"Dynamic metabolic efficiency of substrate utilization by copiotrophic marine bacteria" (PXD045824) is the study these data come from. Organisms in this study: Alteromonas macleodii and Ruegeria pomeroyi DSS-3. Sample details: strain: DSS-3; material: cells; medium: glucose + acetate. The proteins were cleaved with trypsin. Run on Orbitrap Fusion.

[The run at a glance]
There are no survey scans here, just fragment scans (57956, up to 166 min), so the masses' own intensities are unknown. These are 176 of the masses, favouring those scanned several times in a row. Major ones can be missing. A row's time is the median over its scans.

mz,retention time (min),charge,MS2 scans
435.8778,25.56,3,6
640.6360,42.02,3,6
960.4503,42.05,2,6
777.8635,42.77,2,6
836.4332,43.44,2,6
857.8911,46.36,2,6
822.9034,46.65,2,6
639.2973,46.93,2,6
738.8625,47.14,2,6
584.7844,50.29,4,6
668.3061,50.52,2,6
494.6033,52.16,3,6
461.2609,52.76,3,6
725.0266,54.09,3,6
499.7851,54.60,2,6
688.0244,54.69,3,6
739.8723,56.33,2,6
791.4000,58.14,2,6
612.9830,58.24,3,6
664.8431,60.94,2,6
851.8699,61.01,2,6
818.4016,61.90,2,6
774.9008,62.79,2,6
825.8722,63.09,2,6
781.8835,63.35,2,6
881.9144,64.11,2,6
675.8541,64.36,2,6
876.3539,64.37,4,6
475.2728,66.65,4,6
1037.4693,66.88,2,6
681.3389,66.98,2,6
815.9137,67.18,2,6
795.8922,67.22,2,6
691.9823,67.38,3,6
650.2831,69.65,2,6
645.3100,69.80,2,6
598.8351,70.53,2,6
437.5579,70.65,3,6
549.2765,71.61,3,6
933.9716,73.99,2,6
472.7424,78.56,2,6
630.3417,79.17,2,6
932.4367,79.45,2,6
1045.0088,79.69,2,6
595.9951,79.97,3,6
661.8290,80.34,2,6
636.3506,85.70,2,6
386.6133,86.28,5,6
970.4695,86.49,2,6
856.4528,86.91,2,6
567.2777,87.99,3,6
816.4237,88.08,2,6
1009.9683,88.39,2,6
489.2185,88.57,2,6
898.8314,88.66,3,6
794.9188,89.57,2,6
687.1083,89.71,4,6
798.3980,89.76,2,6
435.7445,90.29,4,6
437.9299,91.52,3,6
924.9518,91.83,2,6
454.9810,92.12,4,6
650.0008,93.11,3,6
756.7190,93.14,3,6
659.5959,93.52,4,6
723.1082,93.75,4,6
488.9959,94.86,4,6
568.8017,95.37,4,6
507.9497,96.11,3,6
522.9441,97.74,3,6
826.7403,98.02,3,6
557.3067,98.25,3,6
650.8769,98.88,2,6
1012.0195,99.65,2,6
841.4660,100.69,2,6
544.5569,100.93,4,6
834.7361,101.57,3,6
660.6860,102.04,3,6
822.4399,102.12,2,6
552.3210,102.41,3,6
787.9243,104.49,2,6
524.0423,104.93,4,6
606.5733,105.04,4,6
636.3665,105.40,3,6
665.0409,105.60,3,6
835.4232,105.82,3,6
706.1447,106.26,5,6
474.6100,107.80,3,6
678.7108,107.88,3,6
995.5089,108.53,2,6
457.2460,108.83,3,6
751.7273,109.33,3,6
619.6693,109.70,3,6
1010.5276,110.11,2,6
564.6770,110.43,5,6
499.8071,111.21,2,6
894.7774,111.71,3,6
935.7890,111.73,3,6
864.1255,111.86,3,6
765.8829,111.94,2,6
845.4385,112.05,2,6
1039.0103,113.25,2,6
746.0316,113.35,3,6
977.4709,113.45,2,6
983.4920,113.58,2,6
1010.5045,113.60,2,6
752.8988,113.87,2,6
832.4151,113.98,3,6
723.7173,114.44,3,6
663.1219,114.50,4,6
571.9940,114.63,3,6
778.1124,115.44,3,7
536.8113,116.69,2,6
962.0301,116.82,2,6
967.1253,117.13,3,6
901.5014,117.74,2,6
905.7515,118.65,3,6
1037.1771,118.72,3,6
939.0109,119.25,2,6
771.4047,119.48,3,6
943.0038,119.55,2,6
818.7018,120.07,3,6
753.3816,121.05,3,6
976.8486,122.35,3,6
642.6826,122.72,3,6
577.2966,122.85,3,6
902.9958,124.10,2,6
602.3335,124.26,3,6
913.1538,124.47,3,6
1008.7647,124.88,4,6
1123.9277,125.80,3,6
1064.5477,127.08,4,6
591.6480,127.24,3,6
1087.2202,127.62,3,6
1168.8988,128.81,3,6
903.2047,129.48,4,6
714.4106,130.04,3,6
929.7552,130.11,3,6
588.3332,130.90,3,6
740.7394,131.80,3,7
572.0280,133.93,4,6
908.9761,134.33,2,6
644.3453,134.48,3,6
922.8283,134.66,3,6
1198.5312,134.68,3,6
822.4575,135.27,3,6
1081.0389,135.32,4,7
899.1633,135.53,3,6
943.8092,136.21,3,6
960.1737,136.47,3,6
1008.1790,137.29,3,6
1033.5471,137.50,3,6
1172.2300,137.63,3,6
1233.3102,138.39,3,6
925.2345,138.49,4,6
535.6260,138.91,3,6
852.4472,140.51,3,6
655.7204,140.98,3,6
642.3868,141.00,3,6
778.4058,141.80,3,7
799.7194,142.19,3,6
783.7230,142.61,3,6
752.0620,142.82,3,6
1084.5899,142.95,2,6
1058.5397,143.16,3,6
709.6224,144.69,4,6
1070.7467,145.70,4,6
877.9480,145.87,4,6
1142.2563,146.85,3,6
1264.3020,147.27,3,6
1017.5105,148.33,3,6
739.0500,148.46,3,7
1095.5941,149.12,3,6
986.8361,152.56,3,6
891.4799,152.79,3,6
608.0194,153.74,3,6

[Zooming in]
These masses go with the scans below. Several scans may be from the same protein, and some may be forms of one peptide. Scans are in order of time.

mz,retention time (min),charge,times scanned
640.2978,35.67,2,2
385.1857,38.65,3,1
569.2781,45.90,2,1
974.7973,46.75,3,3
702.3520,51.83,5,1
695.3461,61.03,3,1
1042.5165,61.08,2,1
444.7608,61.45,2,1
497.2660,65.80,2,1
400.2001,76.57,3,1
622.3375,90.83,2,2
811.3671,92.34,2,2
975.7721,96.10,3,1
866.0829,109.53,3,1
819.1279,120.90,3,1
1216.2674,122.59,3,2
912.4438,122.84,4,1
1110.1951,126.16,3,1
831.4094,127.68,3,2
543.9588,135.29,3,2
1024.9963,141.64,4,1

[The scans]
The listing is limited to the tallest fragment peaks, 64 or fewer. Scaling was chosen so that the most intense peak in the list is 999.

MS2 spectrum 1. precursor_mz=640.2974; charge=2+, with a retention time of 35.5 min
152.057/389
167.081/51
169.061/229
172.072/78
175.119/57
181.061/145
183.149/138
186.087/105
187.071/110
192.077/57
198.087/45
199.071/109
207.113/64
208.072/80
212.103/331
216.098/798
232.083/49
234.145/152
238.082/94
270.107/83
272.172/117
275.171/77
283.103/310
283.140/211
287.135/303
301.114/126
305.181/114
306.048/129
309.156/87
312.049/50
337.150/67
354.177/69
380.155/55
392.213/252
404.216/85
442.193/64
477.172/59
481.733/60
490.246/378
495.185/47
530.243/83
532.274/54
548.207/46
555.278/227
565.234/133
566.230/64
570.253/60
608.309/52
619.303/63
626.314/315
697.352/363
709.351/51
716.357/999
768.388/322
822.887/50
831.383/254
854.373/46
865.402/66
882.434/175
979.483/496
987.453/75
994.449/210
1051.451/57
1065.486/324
Hits:
  EGNPNAAAYSASK - 99%
Fragment matches:
b2-H2O+: 169.061
b2+: 187.071
y2+: 234.145
b3-H2O+: 283.103
PNA internal: 283.140
b3+: 301.114
y3+: 305.181
PNAA internal: 354.177
b4-H2O+: 380.155
y4+: 392.213
y10-NH3++: 481.733
y10++: 490.246
b5-NH3+: 495.185
y5+: 555.278
b6-H2O+: 565.234
y6-H2O+: 608.309
y6+: 626.314
y7+: 697.352
y8+: 768.388
y9-NH3+: 865.402
y9+: 882.434
y10+: 979.483

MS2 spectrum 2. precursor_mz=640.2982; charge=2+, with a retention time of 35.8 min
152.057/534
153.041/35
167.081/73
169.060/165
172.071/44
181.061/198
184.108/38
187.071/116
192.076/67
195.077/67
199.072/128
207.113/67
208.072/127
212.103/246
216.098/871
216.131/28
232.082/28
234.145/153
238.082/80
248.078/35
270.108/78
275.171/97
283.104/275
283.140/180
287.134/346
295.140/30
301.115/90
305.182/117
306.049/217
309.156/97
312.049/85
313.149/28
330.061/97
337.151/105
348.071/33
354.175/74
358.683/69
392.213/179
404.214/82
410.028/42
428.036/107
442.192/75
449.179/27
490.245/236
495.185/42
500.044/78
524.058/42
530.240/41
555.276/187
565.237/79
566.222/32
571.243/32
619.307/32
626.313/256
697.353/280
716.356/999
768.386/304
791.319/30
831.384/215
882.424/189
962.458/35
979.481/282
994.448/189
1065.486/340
The same precursor as scan 1 and at about the same time. Recurring here: scan 1's y4+, y5+, y6+, y7+, y8+, y9+, y10+ and y10++.
Hits:
  EGNPNAAAYSASK - 99%
Fragment matches:
b2-H2O+: 169.060
b2+: 187.071
y2-H2O+: 216.131
y2+: 234.145
b3-H2O+: 283.104
PNA internal: 283.140
b3+: 301.115
y3+: 305.182
PNAA internal: 354.175
y4+: 392.213
y10++: 490.245
b5-NH3+: 495.185
y5+: 555.276
b6-H2O+: 565.237
b6-NH3+: 566.222
y6+: 626.313
y7+: 697.353
y8+: 768.386
y9+: 882.424
y10-NH3+: 962.458
y10+: 979.481

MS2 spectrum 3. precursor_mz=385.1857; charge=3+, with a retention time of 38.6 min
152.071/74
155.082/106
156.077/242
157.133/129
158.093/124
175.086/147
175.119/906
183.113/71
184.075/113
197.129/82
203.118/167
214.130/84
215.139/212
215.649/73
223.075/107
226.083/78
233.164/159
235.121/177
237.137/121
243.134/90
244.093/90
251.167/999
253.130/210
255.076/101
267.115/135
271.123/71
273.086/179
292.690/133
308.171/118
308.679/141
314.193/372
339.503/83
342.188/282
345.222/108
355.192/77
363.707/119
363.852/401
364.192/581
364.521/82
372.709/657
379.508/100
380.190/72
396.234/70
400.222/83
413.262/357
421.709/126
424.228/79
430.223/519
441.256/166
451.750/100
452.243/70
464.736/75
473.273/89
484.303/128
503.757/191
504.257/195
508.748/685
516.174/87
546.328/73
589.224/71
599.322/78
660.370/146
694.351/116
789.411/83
Hits:
  M[Oxidation]FDQDAVRR - 99%
Fragment matches:
y1-NH3+: 158.093
y1+: 175.119
y3++: 215.649
DQ internal: 244.093
y4++: 251.167
a2+: 267.115
y5++: 308.679
y2-NH3+: 314.193
y6-H2O++: 363.707
precursor-CH4SO+++: 363.852
y6-NH3++: 364.192
y6++: 372.709
precursor-NH3+++: 379.508
y3-NH3+: 413.262
y7-NH3++: 421.709
y7++: 430.223
y4-NH3+: 484.303
y8++: 503.757
y8++ M+1: 504.257
b5-CH4SO+: 589.224
y5-NH3+: 599.322

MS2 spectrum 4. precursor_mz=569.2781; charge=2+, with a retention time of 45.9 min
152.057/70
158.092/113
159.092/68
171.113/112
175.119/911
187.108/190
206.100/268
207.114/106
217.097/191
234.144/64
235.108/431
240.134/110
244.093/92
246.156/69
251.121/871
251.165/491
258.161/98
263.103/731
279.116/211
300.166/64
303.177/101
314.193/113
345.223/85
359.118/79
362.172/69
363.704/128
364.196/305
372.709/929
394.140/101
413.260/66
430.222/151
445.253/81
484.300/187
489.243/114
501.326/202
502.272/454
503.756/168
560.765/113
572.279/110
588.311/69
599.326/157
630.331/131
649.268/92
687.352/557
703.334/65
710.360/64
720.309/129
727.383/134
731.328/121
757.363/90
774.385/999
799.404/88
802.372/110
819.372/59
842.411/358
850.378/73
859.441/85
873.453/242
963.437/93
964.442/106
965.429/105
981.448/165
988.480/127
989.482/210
Against scan 3, the neutral mass is about 15.99 Da lighter. Shared peaks include scan 3's y1+, y4++, y6++, y7++ and y8++.
Hits:
  MFDQDAVRR - 99%
Fragment matches:
y1-NH3+: 158.092
AV internal: 171.113
y1+: 175.119
FD-CO internal: 235.108
DQ internal: 244.093
a2+: 251.121
y4++: 251.165
FD internal: 263.103
b2+: 279.116
y5-NH3++: 300.166
y2-NH3+: 314.193
DQD internal: 359.118
y6-H2O++: 363.704
y6-NH3++: 364.196
y6++: 372.709
b3+: 394.140
y3-NH3+: 413.260
y7++: 430.222
y4-NH3+: 484.300
y4+: 501.326
y8++: 503.756
precursor-NH3++: 560.765
y5-NH3+: 599.326
y6-NH3+: 727.383
y7-NH3+: 842.411
y7+: 859.441
b8+: 963.437
b8+ M+1: 964.442
y8-NH3+: 989.482

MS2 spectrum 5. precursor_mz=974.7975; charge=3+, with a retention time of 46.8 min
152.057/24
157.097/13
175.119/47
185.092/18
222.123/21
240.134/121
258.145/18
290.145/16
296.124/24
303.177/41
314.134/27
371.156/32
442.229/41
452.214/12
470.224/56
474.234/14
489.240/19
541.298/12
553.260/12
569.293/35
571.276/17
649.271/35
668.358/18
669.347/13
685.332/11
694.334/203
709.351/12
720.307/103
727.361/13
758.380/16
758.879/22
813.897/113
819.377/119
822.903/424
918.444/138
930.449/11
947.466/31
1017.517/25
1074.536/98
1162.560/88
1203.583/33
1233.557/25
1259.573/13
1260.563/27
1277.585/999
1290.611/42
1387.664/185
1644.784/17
Hits: no peptide assigned

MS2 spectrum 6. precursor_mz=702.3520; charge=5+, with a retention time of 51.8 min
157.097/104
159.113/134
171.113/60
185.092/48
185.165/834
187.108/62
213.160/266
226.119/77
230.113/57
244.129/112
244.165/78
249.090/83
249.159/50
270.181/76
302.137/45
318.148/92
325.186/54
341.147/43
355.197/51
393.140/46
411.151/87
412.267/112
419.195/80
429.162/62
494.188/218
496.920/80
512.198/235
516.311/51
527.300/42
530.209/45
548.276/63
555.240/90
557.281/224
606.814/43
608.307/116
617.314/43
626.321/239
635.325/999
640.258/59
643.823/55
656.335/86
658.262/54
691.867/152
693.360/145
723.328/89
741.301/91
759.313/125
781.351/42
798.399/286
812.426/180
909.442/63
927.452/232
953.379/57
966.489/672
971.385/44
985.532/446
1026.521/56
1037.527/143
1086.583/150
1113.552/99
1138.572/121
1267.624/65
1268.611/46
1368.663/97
Hits: unassigned
A peptide near this m/z would explain some peaks: VAM[Oxidation]TPDSAVQLQK, 2+, precursor 702.36. Ions: b2+ 171.113, b3+ 318.148, b4+ 419.195, y4+ 516.311, y9+ 985.532, y10+ 1086.583

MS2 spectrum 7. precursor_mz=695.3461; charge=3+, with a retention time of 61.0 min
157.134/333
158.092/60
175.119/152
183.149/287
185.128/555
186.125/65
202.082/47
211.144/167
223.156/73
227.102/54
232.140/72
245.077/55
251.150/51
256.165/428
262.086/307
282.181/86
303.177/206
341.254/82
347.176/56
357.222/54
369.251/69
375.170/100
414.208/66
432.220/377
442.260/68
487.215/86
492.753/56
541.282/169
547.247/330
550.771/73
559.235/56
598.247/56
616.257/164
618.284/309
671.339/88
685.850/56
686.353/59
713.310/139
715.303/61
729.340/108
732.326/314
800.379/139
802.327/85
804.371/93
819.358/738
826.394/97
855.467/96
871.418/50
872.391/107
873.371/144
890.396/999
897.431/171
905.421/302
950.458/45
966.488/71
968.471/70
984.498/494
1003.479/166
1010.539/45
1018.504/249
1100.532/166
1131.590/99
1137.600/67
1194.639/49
Hits:
  LAALGKGEDEPIASNADEAGR - 99%
Fragment matches:
a2+: 157.134
y1-NH3+: 158.092
y1+: 175.119
PI-CO internal: 183.149
b2+: 185.128
GK internal: 186.125
SN internal: 202.082
PI internal: 211.144
EP internal: 227.102
y2+: 232.140
ED internal: 245.077
b3+: 256.165
PIA internal: 282.181
y3+: 303.177
a4+: 341.254
b4+: 369.251
y4-H2O+: 414.208
y4+: 432.220
b10++: 492.753
b11++: 541.282
y5+: 547.247
y11++: 550.771
y6+: 618.284
y7-NH3+: 715.303
y7+: 732.326
y8-NH3+: 802.327
y8+: 819.358
y9-H2O+: 872.391
y9-NH3+: 873.371
y9+: 890.396
y19++: 950.458
b10-H2O+: 966.488
b10+: 984.498
y10+: 1003.479
y11+: 1100.532
b12+: 1194.639

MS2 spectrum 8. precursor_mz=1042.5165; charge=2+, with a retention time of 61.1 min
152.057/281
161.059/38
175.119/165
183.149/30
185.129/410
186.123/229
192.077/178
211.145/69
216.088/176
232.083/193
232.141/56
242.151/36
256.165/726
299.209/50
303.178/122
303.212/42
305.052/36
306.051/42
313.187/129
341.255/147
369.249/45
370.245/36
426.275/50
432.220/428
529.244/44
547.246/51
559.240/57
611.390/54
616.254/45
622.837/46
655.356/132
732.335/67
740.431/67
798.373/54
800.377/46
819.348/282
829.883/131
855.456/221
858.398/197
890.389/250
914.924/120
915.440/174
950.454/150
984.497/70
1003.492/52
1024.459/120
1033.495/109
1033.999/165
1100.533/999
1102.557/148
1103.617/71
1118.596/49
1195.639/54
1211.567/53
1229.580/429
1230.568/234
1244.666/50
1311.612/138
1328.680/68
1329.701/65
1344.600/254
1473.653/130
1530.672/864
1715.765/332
Same neutral mass as scan 7, in a different charge state and at about the same time. Recurring here: that scan's y4+, y5+, y7+, y8+, y9+, y10+, y11+ and y19++.
Hits:
  LAALGKGEDEPIASNADEAGR - 99%
Fragment matches:
y1+: 175.119
PI-CO internal: 183.149
b2+: 185.129
GK internal: 186.123
PI internal: 211.145
y2+: 232.141
ALG internal: 242.151
b3+: 256.165
LGK internal: 299.209
y3+: 303.178
AALG internal: 313.187
a4+: 341.255
b4+: 369.249
ALGK internal: 370.245
b5+: 426.275
y4+: 432.220
y5-H2O+: 529.244
y5+: 547.246
b7+: 611.390
y7+: 732.335
b8+: 740.431
y8+: 819.348
y16++: 829.883
b9+: 855.456
y17++: 858.398
y9+: 890.389
y18++: 914.924
y19++: 950.454
b10+: 984.497
y10+: 1003.492
precursor-H2O++: 1033.495
precursor-NH3++: 1033.999
y11+: 1100.533
y12-H2O+: 1211.567
y12+: 1229.580
y13+: 1344.600
y14+: 1473.653
y15+: 1530.672
y17+: 1715.765

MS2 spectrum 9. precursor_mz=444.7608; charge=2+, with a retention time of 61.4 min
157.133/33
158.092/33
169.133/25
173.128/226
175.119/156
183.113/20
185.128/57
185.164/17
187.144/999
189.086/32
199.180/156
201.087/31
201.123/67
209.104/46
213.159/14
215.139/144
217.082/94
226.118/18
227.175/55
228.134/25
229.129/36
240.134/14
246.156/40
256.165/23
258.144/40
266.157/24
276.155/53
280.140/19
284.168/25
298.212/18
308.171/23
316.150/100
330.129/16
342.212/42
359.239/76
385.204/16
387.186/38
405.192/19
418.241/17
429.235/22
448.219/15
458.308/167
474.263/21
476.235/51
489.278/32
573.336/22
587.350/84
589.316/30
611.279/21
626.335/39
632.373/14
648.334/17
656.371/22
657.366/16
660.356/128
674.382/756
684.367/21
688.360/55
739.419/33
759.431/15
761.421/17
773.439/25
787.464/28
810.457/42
Hits:
  TLSEVLAR - 99%
Fragment matches:
LA-CO internal: 157.133
y1-NH3+: 158.092
LS-CO internal: 173.128
y1+: 175.119
LS-H2O internal: 183.113
LA internal: 185.128
VL-CO internal: 185.164
a2+: 187.144
SE-CO internal: 189.086
LS internal: 201.123
VL internal: 213.159
b2+: 215.139
SE internal: 217.082
y2-NH3+: 229.129
y2+: 246.156
SEV internal: 316.150
y3-NH3+: 342.212
y3+: 359.239
LSEV internal: 429.235
y4+: 458.308
y5+: 587.350
y6-H2O+: 656.371
y6+: 674.382
y7+: 787.464
Probably co-isolated: TLVAHALHAVGSR, 3+, precursor 444.59. Ions: y4+ 418.241, y5+ 489.278, y6+ 626.335, y7+ 739.419, y8+ 810.457

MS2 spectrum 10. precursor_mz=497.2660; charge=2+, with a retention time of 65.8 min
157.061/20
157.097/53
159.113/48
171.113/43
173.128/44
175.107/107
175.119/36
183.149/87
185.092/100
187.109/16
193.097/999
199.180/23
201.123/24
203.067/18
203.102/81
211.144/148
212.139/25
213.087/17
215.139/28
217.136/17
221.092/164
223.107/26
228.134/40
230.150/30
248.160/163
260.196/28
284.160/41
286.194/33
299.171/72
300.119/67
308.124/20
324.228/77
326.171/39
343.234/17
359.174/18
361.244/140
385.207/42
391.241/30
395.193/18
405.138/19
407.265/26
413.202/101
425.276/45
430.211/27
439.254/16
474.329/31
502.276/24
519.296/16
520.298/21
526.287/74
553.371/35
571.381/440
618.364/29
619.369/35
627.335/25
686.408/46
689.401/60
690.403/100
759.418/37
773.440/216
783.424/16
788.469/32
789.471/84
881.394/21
Hits:
  GYSDPLLTK - 99%
Fragment matches:
PL-CO internal: 183.149
DP-CO internal: 185.092
a2+: 193.097
SD internal: 203.067
PL internal: 211.144
DP internal: 213.087
LT internal: 215.139
b2+: 221.092
y2-H2O+: 230.150
y2+: 248.160
y5++: 286.194
SDP internal: 300.119
b3+: 308.124
PLL internal: 324.228
DPL internal: 326.171
y3-H2O+: 343.234
y3+: 361.244
b4-H2O+: 405.138
SDPL internal: 413.202
PLLT internal: 425.276
DPLL internal: 439.254
y4+: 474.329
y5-H2O+: 553.371
y5+: 571.381
y6+: 686.408
y7+: 773.440

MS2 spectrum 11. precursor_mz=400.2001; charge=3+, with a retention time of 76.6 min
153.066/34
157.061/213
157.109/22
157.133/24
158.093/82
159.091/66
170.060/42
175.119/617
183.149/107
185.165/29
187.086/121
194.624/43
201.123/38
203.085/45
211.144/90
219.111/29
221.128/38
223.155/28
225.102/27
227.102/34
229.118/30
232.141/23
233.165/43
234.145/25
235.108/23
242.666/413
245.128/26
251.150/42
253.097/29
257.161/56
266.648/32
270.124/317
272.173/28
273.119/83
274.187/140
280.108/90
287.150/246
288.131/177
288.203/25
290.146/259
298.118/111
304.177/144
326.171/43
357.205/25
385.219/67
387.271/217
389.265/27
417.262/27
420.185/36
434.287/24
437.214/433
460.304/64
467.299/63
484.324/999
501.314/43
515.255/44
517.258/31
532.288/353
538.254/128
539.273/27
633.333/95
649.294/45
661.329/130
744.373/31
Hits:
  FRLDETFDR - 99%
Fragment matches:
y1-H2O+: 157.109
y1-NH3+: 158.093
y1+: 175.119
y3++: 219.111
b4++: 266.648
y2-NH3+: 273.119
b2-NH3+: 287.150
y2+: 290.146
b2+: 304.177
RLD internal: 385.219
a3+: 389.265
b3+: 417.262
y3-NH3+: 420.185
y3+: 437.214
y8-H2O++: 517.258
b4+: 532.288
a5+: 633.333
y5-H2O+: 649.294
b5+: 661.329
b6-H2O+: 744.373

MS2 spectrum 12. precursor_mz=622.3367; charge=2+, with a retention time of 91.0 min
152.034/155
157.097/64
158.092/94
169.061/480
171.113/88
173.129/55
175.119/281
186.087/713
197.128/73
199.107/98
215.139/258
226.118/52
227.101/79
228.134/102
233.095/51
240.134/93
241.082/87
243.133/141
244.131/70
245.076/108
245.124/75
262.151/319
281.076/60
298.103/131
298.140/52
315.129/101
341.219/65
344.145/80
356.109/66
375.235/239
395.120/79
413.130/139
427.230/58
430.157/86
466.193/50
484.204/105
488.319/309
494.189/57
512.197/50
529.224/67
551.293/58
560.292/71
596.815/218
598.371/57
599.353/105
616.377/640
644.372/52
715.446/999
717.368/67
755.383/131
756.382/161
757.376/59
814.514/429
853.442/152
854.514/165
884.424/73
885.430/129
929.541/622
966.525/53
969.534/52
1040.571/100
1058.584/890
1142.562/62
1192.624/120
Hits:
  GQEDVVQLLSR - 99%
Fragment matches:
a2+: 158.092
b2-NH3+: 169.061
y1+: 175.119
b2+: 186.087
VQ internal: 228.134
ED internal: 245.076
y2-NH3+: 245.124
y2+: 262.151
b3-NH3+: 298.103
b3+: 315.129
VQL internal: 341.219
EDV internal: 344.145
y3+: 375.235
b4-NH3+: 413.130
b4+: 430.157
y4+: 488.319
b5-NH3+: 512.197
b5+: 529.224
y5-H2O+: 598.371
y5-NH3+: 599.353
y5+: 616.377
y6+: 715.446
y7+: 814.514
y8+: 929.541
y9-H2O+: 1040.571
y9+: 1058.584

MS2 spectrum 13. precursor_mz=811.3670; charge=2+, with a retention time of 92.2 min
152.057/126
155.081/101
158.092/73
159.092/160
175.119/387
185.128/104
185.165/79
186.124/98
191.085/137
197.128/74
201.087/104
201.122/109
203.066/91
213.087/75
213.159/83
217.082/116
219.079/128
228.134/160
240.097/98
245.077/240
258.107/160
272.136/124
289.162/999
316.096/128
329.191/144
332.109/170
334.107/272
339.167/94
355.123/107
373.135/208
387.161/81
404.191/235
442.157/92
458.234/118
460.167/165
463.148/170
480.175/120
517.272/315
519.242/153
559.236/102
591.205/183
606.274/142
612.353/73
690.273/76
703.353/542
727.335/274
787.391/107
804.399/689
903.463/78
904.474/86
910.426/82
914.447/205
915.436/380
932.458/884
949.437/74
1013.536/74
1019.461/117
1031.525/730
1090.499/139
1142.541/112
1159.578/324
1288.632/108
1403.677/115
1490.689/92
Hits:
  MSDEQVQTWLDNR - 99%
Fragment matches:
y1-NH3+: 158.092
immonium W: 159.092
y1+: 175.119
a2+: 191.085
SD internal: 203.066
DE-CO internal: 217.082
b2+: 219.079
QV internal: 228.134
EQ-H2O internal: 240.097
DE internal: 245.077
EQ internal: 258.107
y2-NH3+: 272.136
y2+: 289.162
b3-H2O+: 316.096
SDE internal: 332.109
b3+: 334.107
DEQ-H2O internal: 355.123
DEQ internal: 373.135
y3-NH3+: 387.161
y3+: 404.191
SDEQ internal: 460.167
b4+: 463.148
y4+: 517.272
b5+: 591.205
b6+: 690.273
y5+: 703.353
y6+: 804.399
y7-H2O+: 914.447
y7-NH3+: 915.436
y7+: 932.458
y8+: 1031.525
y9+: 1159.578
y10+: 1288.632
y12+: 1490.689

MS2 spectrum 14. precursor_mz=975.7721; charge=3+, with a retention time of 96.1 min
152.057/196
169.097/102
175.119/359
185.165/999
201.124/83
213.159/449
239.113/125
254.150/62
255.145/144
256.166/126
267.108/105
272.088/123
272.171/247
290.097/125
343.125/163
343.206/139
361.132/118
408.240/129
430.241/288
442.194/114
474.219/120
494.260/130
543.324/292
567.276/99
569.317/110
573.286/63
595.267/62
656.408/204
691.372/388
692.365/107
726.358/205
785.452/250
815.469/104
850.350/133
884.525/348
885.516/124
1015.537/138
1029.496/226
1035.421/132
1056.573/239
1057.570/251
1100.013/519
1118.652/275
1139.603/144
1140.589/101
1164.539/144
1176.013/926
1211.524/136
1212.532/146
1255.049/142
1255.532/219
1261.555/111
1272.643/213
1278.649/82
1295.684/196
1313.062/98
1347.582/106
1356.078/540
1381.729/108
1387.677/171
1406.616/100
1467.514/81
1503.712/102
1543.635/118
Hits: unidentified

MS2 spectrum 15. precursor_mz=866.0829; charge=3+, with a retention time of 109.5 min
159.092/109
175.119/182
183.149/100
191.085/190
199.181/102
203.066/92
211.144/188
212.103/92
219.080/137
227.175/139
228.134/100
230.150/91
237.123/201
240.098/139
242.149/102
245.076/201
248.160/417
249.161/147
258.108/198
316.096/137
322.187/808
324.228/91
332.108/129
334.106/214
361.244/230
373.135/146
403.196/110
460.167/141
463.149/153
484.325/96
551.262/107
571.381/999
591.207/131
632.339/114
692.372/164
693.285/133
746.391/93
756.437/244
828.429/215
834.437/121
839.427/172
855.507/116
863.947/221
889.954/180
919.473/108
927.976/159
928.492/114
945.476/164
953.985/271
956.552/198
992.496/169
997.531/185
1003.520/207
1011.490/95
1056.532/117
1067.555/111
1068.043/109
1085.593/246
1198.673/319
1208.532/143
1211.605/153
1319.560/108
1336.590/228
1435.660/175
Against scan 13, the neutral mass is about 974.51 Da heavier. Shared peaks include scan 13's b2+, b3+, b4+ and b5+.
Hits:
  MSDEQVQTWLDNRGYSDPLLTK - 99%
Fragment matches:
immonium W: 159.092
a2+: 191.085
b2+: 219.080
y2-H2O+: 230.150
y2+: 248.160
b3-H2O+: 316.096
PLL internal: 324.228
SDE internal: 332.108
b3+: 334.106
y3+: 361.244
DEQ internal: 373.135
SDEQ internal: 460.167
b4+: 463.149
y5+: 571.381
b5+: 591.207
y11++: 632.339
y13++: 746.391
y14++: 839.427
y15++: 889.954
y8-NH3+: 919.473
y16-NH3++: 945.476
y16++: 953.985
y17++: 1003.520
y18++: 1067.555
Probably co-isolated: LYGSILETVGNTPVIR, 2+, precursor 866.49. Ions: y1+ 175.119, y4+ 484.325, y7+ 756.437, y8+ 855.507, y9+ 956.552, y10+ 1085.593, y11+ 1198.673

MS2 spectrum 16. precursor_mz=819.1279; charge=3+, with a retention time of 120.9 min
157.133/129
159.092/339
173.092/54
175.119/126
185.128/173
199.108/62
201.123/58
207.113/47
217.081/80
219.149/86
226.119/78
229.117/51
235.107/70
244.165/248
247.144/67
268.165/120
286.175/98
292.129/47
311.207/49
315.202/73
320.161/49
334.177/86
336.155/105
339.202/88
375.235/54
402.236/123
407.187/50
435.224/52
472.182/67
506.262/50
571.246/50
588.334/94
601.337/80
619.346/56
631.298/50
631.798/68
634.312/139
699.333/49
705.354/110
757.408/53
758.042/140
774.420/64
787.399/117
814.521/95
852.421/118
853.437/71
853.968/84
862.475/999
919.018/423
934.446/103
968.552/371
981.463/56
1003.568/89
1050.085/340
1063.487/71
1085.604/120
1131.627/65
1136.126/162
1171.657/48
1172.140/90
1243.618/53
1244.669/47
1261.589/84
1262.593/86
Relative to scan 12, this peptide measures about 1211.70 Da heavier. Shared peaks include scan 12's y1+, y3+ and y7+.
Hits:
  IATAYVLPLGGRGQEDVVQLLSR - 99%
Fragment matches:
a2+: 157.133
AT internal: 173.092
y1+: 175.119
b2+: 185.128
LS internal: 201.123
AY-CO internal: 207.113
AY internal: 235.107
b3-H2O+: 268.165
b3+: 286.175
AYV internal: 334.177
TAY internal: 336.155
b4-H2O+: 339.202
y3+: 375.235
TAYV internal: 435.224
b6-H2O+: 601.337
b6+: 619.346
y14++: 757.408
y7+: 814.521
y16-NH3++: 853.968
y16++: 862.475
y17++: 919.018
y18++: 968.552
y19++: 1050.085
y20++: 1085.604
y21++: 1136.126
Probably co-isolated: TDWSVFVEDNPTEC[Carbamidomethyl]WSVSAPK, 3+, precursor 818.70. Ions: b2+ 217.081, y2+ 244.165, y3+ 315.202, y4+ 402.236, y6+ 588.334, y8+ 934.446, y9+ 1063.487, y11+ 1261.589

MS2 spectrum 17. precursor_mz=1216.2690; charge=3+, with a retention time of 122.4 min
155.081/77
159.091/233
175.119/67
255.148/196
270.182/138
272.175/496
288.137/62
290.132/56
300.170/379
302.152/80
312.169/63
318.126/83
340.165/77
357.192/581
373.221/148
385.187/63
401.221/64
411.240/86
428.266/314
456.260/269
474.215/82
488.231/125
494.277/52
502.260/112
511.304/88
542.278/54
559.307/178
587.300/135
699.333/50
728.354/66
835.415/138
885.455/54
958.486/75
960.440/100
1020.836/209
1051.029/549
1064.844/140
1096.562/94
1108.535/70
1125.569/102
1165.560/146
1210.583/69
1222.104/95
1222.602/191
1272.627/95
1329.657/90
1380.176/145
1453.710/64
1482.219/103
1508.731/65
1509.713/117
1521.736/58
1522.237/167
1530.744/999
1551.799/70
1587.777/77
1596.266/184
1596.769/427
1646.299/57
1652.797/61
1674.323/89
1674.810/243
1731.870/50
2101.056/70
Hits:
  WLGVMPGFTNTLNDGQFVGTC[Carbamidomethyl]VRPGLTPEETPR - 99%
Fragment matches:
PG internal: 155.081
immonium W: 159.091
y1+: 175.119
y2-NH3+: 255.148
LGV internal: 270.182
y2+: 272.175
GVM internal: 288.137
b2+: 300.170
PGF internal: 302.152
b3+: 357.192
y3+: 373.221
GVMP internal: 385.187
LGVM internal: 401.221
a4+: 428.266
b4+: 456.260
y4+: 502.260
a5+: 559.307
b5+: 587.300
y6+: 728.354
y15++: 835.415
y17++: 958.486
y19++: 1051.029
y10+: 1096.562
y20++: 1108.535
y21++: 1165.560
precursor-NH3+++: 1210.583
y22++: 1222.104
y22++ M+1: 1222.602
y23++: 1272.627
y24++: 1329.657
y25++: 1380.176
y26++: 1453.710
y27++: 1482.219
b28++: 1508.731
y28-H2O++: 1521.736
y28-NH3++: 1522.237
y28++: 1530.744
y29++: 1596.266
y29++ M+1: 1596.769
y15-NH3+: 1652.797
y31++: 1674.323
y19+: 2101.056

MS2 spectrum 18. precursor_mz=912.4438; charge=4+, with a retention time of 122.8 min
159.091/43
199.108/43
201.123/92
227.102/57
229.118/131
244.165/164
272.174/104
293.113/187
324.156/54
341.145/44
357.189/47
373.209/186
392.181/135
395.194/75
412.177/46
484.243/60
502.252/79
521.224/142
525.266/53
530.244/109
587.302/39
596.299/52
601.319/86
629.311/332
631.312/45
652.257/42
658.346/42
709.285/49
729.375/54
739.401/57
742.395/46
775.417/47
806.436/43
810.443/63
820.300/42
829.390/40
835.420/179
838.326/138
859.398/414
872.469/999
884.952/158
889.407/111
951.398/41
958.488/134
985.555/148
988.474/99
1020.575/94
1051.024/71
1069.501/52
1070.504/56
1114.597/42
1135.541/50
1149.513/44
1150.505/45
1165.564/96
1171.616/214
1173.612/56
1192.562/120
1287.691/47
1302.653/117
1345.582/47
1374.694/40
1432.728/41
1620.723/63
The same neutral mass as scan 17, at another charge and at about the same time. Recurring here: scan 17's b3+, b5+, y2+, y4+, y15++, y17++, y19++ and y21++.
Hits:
  WLGVMPGFTNTLNDGQFVGTC[Carbamidomethyl]VRPGLTPEETPR - 90%
Fragment matches:
immonium W: 159.091
y2+: 272.174
b3+: 357.189
y4-H2O+: 484.243
y4+: 502.252
b5+: 587.302
y5+: 631.312
y7+: 829.390
y15++: 835.420
y16++: 884.952
y17++: 958.488
y27+++: 988.474
y19++: 1051.024
y21++: 1165.564
Probably co-isolated: DLYEMGEIPPMGFVPK, 2+, precursor 911.94. Ions: b2+ 229.118, y2+ 244.165, b3+ 392.181, b4+ 521.224, b6+ 709.285, y7+ 775.417, b7+ 838.326, y8+ 872.469, y9+ 985.555, y10+ 1114.597, y11+ 1171.616, y12+ 1302.653

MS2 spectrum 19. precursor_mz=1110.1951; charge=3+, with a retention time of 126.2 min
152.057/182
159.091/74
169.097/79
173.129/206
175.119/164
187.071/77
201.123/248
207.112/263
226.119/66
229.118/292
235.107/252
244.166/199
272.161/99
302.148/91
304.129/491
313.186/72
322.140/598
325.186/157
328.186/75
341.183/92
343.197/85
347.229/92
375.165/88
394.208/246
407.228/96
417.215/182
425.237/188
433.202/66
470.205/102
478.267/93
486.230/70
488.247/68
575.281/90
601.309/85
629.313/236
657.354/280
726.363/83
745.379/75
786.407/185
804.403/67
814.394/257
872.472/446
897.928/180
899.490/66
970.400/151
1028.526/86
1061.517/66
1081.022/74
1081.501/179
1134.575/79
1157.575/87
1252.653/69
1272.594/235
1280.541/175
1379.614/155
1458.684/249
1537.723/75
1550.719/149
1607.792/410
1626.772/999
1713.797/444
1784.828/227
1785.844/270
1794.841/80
Hits: none found
A peptide near this m/z would explain some peaks: AYSIASPAWDEELEFYSIK, 2+, precursor 1110.03. Ions: b2+ 235.107, b3+ 322.140, y3+ 347.229, y6+ 786.407, y7+ 899.490, y8+ 1028.526, y9+ 1157.575, y10+ 1272.594, y11+ 1458.684, y13+ 1626.772, y14+ 1713.797, y15+ 1784.828

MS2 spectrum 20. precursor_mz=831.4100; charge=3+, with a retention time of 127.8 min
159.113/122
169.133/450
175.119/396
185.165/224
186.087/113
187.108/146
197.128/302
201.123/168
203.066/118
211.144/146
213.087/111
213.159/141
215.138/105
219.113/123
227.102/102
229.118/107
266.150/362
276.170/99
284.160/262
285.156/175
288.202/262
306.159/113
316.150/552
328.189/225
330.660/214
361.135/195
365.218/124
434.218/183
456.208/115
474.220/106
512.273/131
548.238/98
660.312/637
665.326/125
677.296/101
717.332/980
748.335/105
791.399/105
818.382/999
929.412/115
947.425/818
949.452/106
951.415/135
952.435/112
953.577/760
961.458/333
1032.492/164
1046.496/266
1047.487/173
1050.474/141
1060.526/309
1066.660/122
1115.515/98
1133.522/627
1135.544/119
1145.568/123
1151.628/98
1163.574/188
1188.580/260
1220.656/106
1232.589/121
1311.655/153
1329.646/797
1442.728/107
Hits:
  SDLMTFAQGVLPVSVETGPEQMR - 99%
Fragment matches:
VS-CO internal: 159.113
PV-CO internal: 169.133
y1+: 175.119
VL-CO internal: 185.165
QG internal: 186.087
VS internal: 187.108
PV internal: 197.128
DL-CO internal: 201.123
b2+: 203.066
LP internal: 211.144
VL internal: 213.159
FA internal: 219.113
PE internal: 227.102
DL internal: 229.118
PVS-H2O internal: 266.150
PVS internal: 284.160
QGV internal: 285.156
y2+: 306.159
b3+: 316.150
y5++: 330.660
y3+: 434.218
y8++: 474.220
PVSVE internal: 512.273
b5+: 548.238
y5+: 660.312
y12++: 665.326
b6-H2O+: 677.296
y6+: 717.332
b7-H2O+: 748.335
y15-NH3++: 791.399
y7+: 818.382
y8-H2O+: 929.412
y8+: 947.425
b9+: 951.415
y9+: 1046.496
y10-H2O+: 1115.515
y10+: 1133.522
b11+: 1163.574
y11+: 1232.589
y12+: 1329.646
y13+: 1442.728

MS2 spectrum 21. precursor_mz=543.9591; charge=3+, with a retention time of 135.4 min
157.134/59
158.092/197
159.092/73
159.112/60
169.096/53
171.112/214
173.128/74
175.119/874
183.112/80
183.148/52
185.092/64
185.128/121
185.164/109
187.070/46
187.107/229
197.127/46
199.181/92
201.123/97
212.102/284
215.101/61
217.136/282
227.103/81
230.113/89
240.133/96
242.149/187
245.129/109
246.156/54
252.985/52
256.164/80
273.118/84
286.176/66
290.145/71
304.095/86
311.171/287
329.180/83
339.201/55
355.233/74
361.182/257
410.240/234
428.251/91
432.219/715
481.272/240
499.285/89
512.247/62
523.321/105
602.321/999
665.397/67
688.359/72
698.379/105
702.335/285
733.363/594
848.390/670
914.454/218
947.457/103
Hits:
  AASVVAALVDMGLAADR - 99%
Fragment matches:
AL-CO internal: 157.134
y1-NH3+: 158.092
SV-CO internal: 159.112
SV-H2O internal: 169.096
VA internal: 171.112
y1+: 175.119
AL internal: 185.128
AD internal: 187.070
SV internal: 187.107
b3-H2O+: 212.102
VD internal: 215.101
b3+: 230.113
VAA internal: 242.149
AAL internal: 256.164
y2-NH3+: 273.118
SVV internal: 286.176
y2+: 290.145
DMG internal: 304.095
b4-H2O+: 311.171
b4+: 329.180
VAAL internal: 355.233
y3+: 361.182
b5-H2O+: 410.240
b5+: 428.251
y4+: 432.219
b6-H2O+: 481.272
b6+: 499.285
y6+: 602.321
b8-H2O+: 665.397
y7+: 733.363
y8+: 848.390
y9+: 947.457

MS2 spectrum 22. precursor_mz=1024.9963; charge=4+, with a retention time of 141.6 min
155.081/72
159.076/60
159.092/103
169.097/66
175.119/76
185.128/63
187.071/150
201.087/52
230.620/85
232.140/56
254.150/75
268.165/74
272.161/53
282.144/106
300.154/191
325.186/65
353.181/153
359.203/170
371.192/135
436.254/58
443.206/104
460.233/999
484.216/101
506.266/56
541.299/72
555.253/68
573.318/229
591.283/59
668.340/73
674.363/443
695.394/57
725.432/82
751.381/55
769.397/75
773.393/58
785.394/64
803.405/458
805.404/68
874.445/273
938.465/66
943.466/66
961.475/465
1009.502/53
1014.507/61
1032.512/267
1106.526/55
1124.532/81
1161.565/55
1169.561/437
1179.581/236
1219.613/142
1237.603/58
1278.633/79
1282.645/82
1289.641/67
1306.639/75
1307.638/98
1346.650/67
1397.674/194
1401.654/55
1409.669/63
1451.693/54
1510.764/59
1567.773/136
Hits: no confident match

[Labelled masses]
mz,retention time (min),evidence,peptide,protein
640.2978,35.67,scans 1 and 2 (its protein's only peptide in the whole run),EGNPNAAAYSASK,"Oxidoreductase, short chain dehydrogenase/reductase family (Q5LQS5) (rests on one peptide)"
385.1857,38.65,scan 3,M[Oxidation]FDQDAVRR,rbfA
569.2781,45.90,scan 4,MFDQDAVRR,rbfA
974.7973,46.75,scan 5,no label,-
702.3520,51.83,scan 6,no label,-
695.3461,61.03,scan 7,LAALGKGEDEPIASNADEAGR,OmpA family protein (Q5LTF2)
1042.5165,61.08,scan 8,LAALGKGEDEPIASNADEAGR,OmpA family protein (Q5LTF2)
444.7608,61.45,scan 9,TLSEVLAR,rbfA
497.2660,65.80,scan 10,GYSDPLLTK,"Oligopeptide/dipeptide ABC transporter, permease protein (Q5LSV8)"
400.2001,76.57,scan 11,FRLDETFDR,rbfA
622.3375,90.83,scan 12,GQEDVVQLLSR,rbfA
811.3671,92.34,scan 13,MSDEQVQTWLDNR,"Oligopeptide/dipeptide ABC transporter, permease protein (Q5LSV8)"
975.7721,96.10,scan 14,no label,-
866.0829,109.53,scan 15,MSDEQVQTWLDNRGYSDPLLTK,"Oligopeptide/dipeptide ABC transporter, permease protein (Q5LSV8)"
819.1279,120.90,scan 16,IATAYVLPLGGRGQEDVVQLLSR,rbfA
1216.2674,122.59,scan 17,WLGVMPGFTNTLNDGQFVGTC[Carbamidomethyl]VRPGLTPEETPR,"Oligopeptide/dipeptide ABC transporter, permease protein (Q5LSV8)"
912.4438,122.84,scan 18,WLGVMPGFTNTLNDGQFVGTC[Carbamidomethyl]VRPGLTPEETPR,"Oligopeptide/dipeptide ABC transporter, permease protein (Q5LSV8)"
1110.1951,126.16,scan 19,no label,-
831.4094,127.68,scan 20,SDLMTFAQGVLPVSVETGPEQMR,OmpA family protein (Q5LTF2)
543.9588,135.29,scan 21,AASVVAALVDMGLAADR,OmpA family protein (Q5LTF2)
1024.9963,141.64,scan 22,no label,-

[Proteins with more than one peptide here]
- Scans 3, 4, 9, 11, 12 and 16: 5 peptides of Ribosome-binding factor A (rbfA, Q5LLT6). These scans cover residues 26-33, 59-81, 104-112 and 119-127 of its 131 residues.
- Scans 7, 8, 20 and 21: 3 peptides of OmpA family protein (SPO1462, Q5LTF2). These scans cover residues 39-61 and 367-404 of its 415 residues.
- Scans 10, 13, 15, 17 and 18: 4 peptides of Oligopeptide/dipeptide ABC transporter, permease protein (SPO1658, Q5LSV8). These scans cover residues 45-66 and 70-102 of its 348 residues.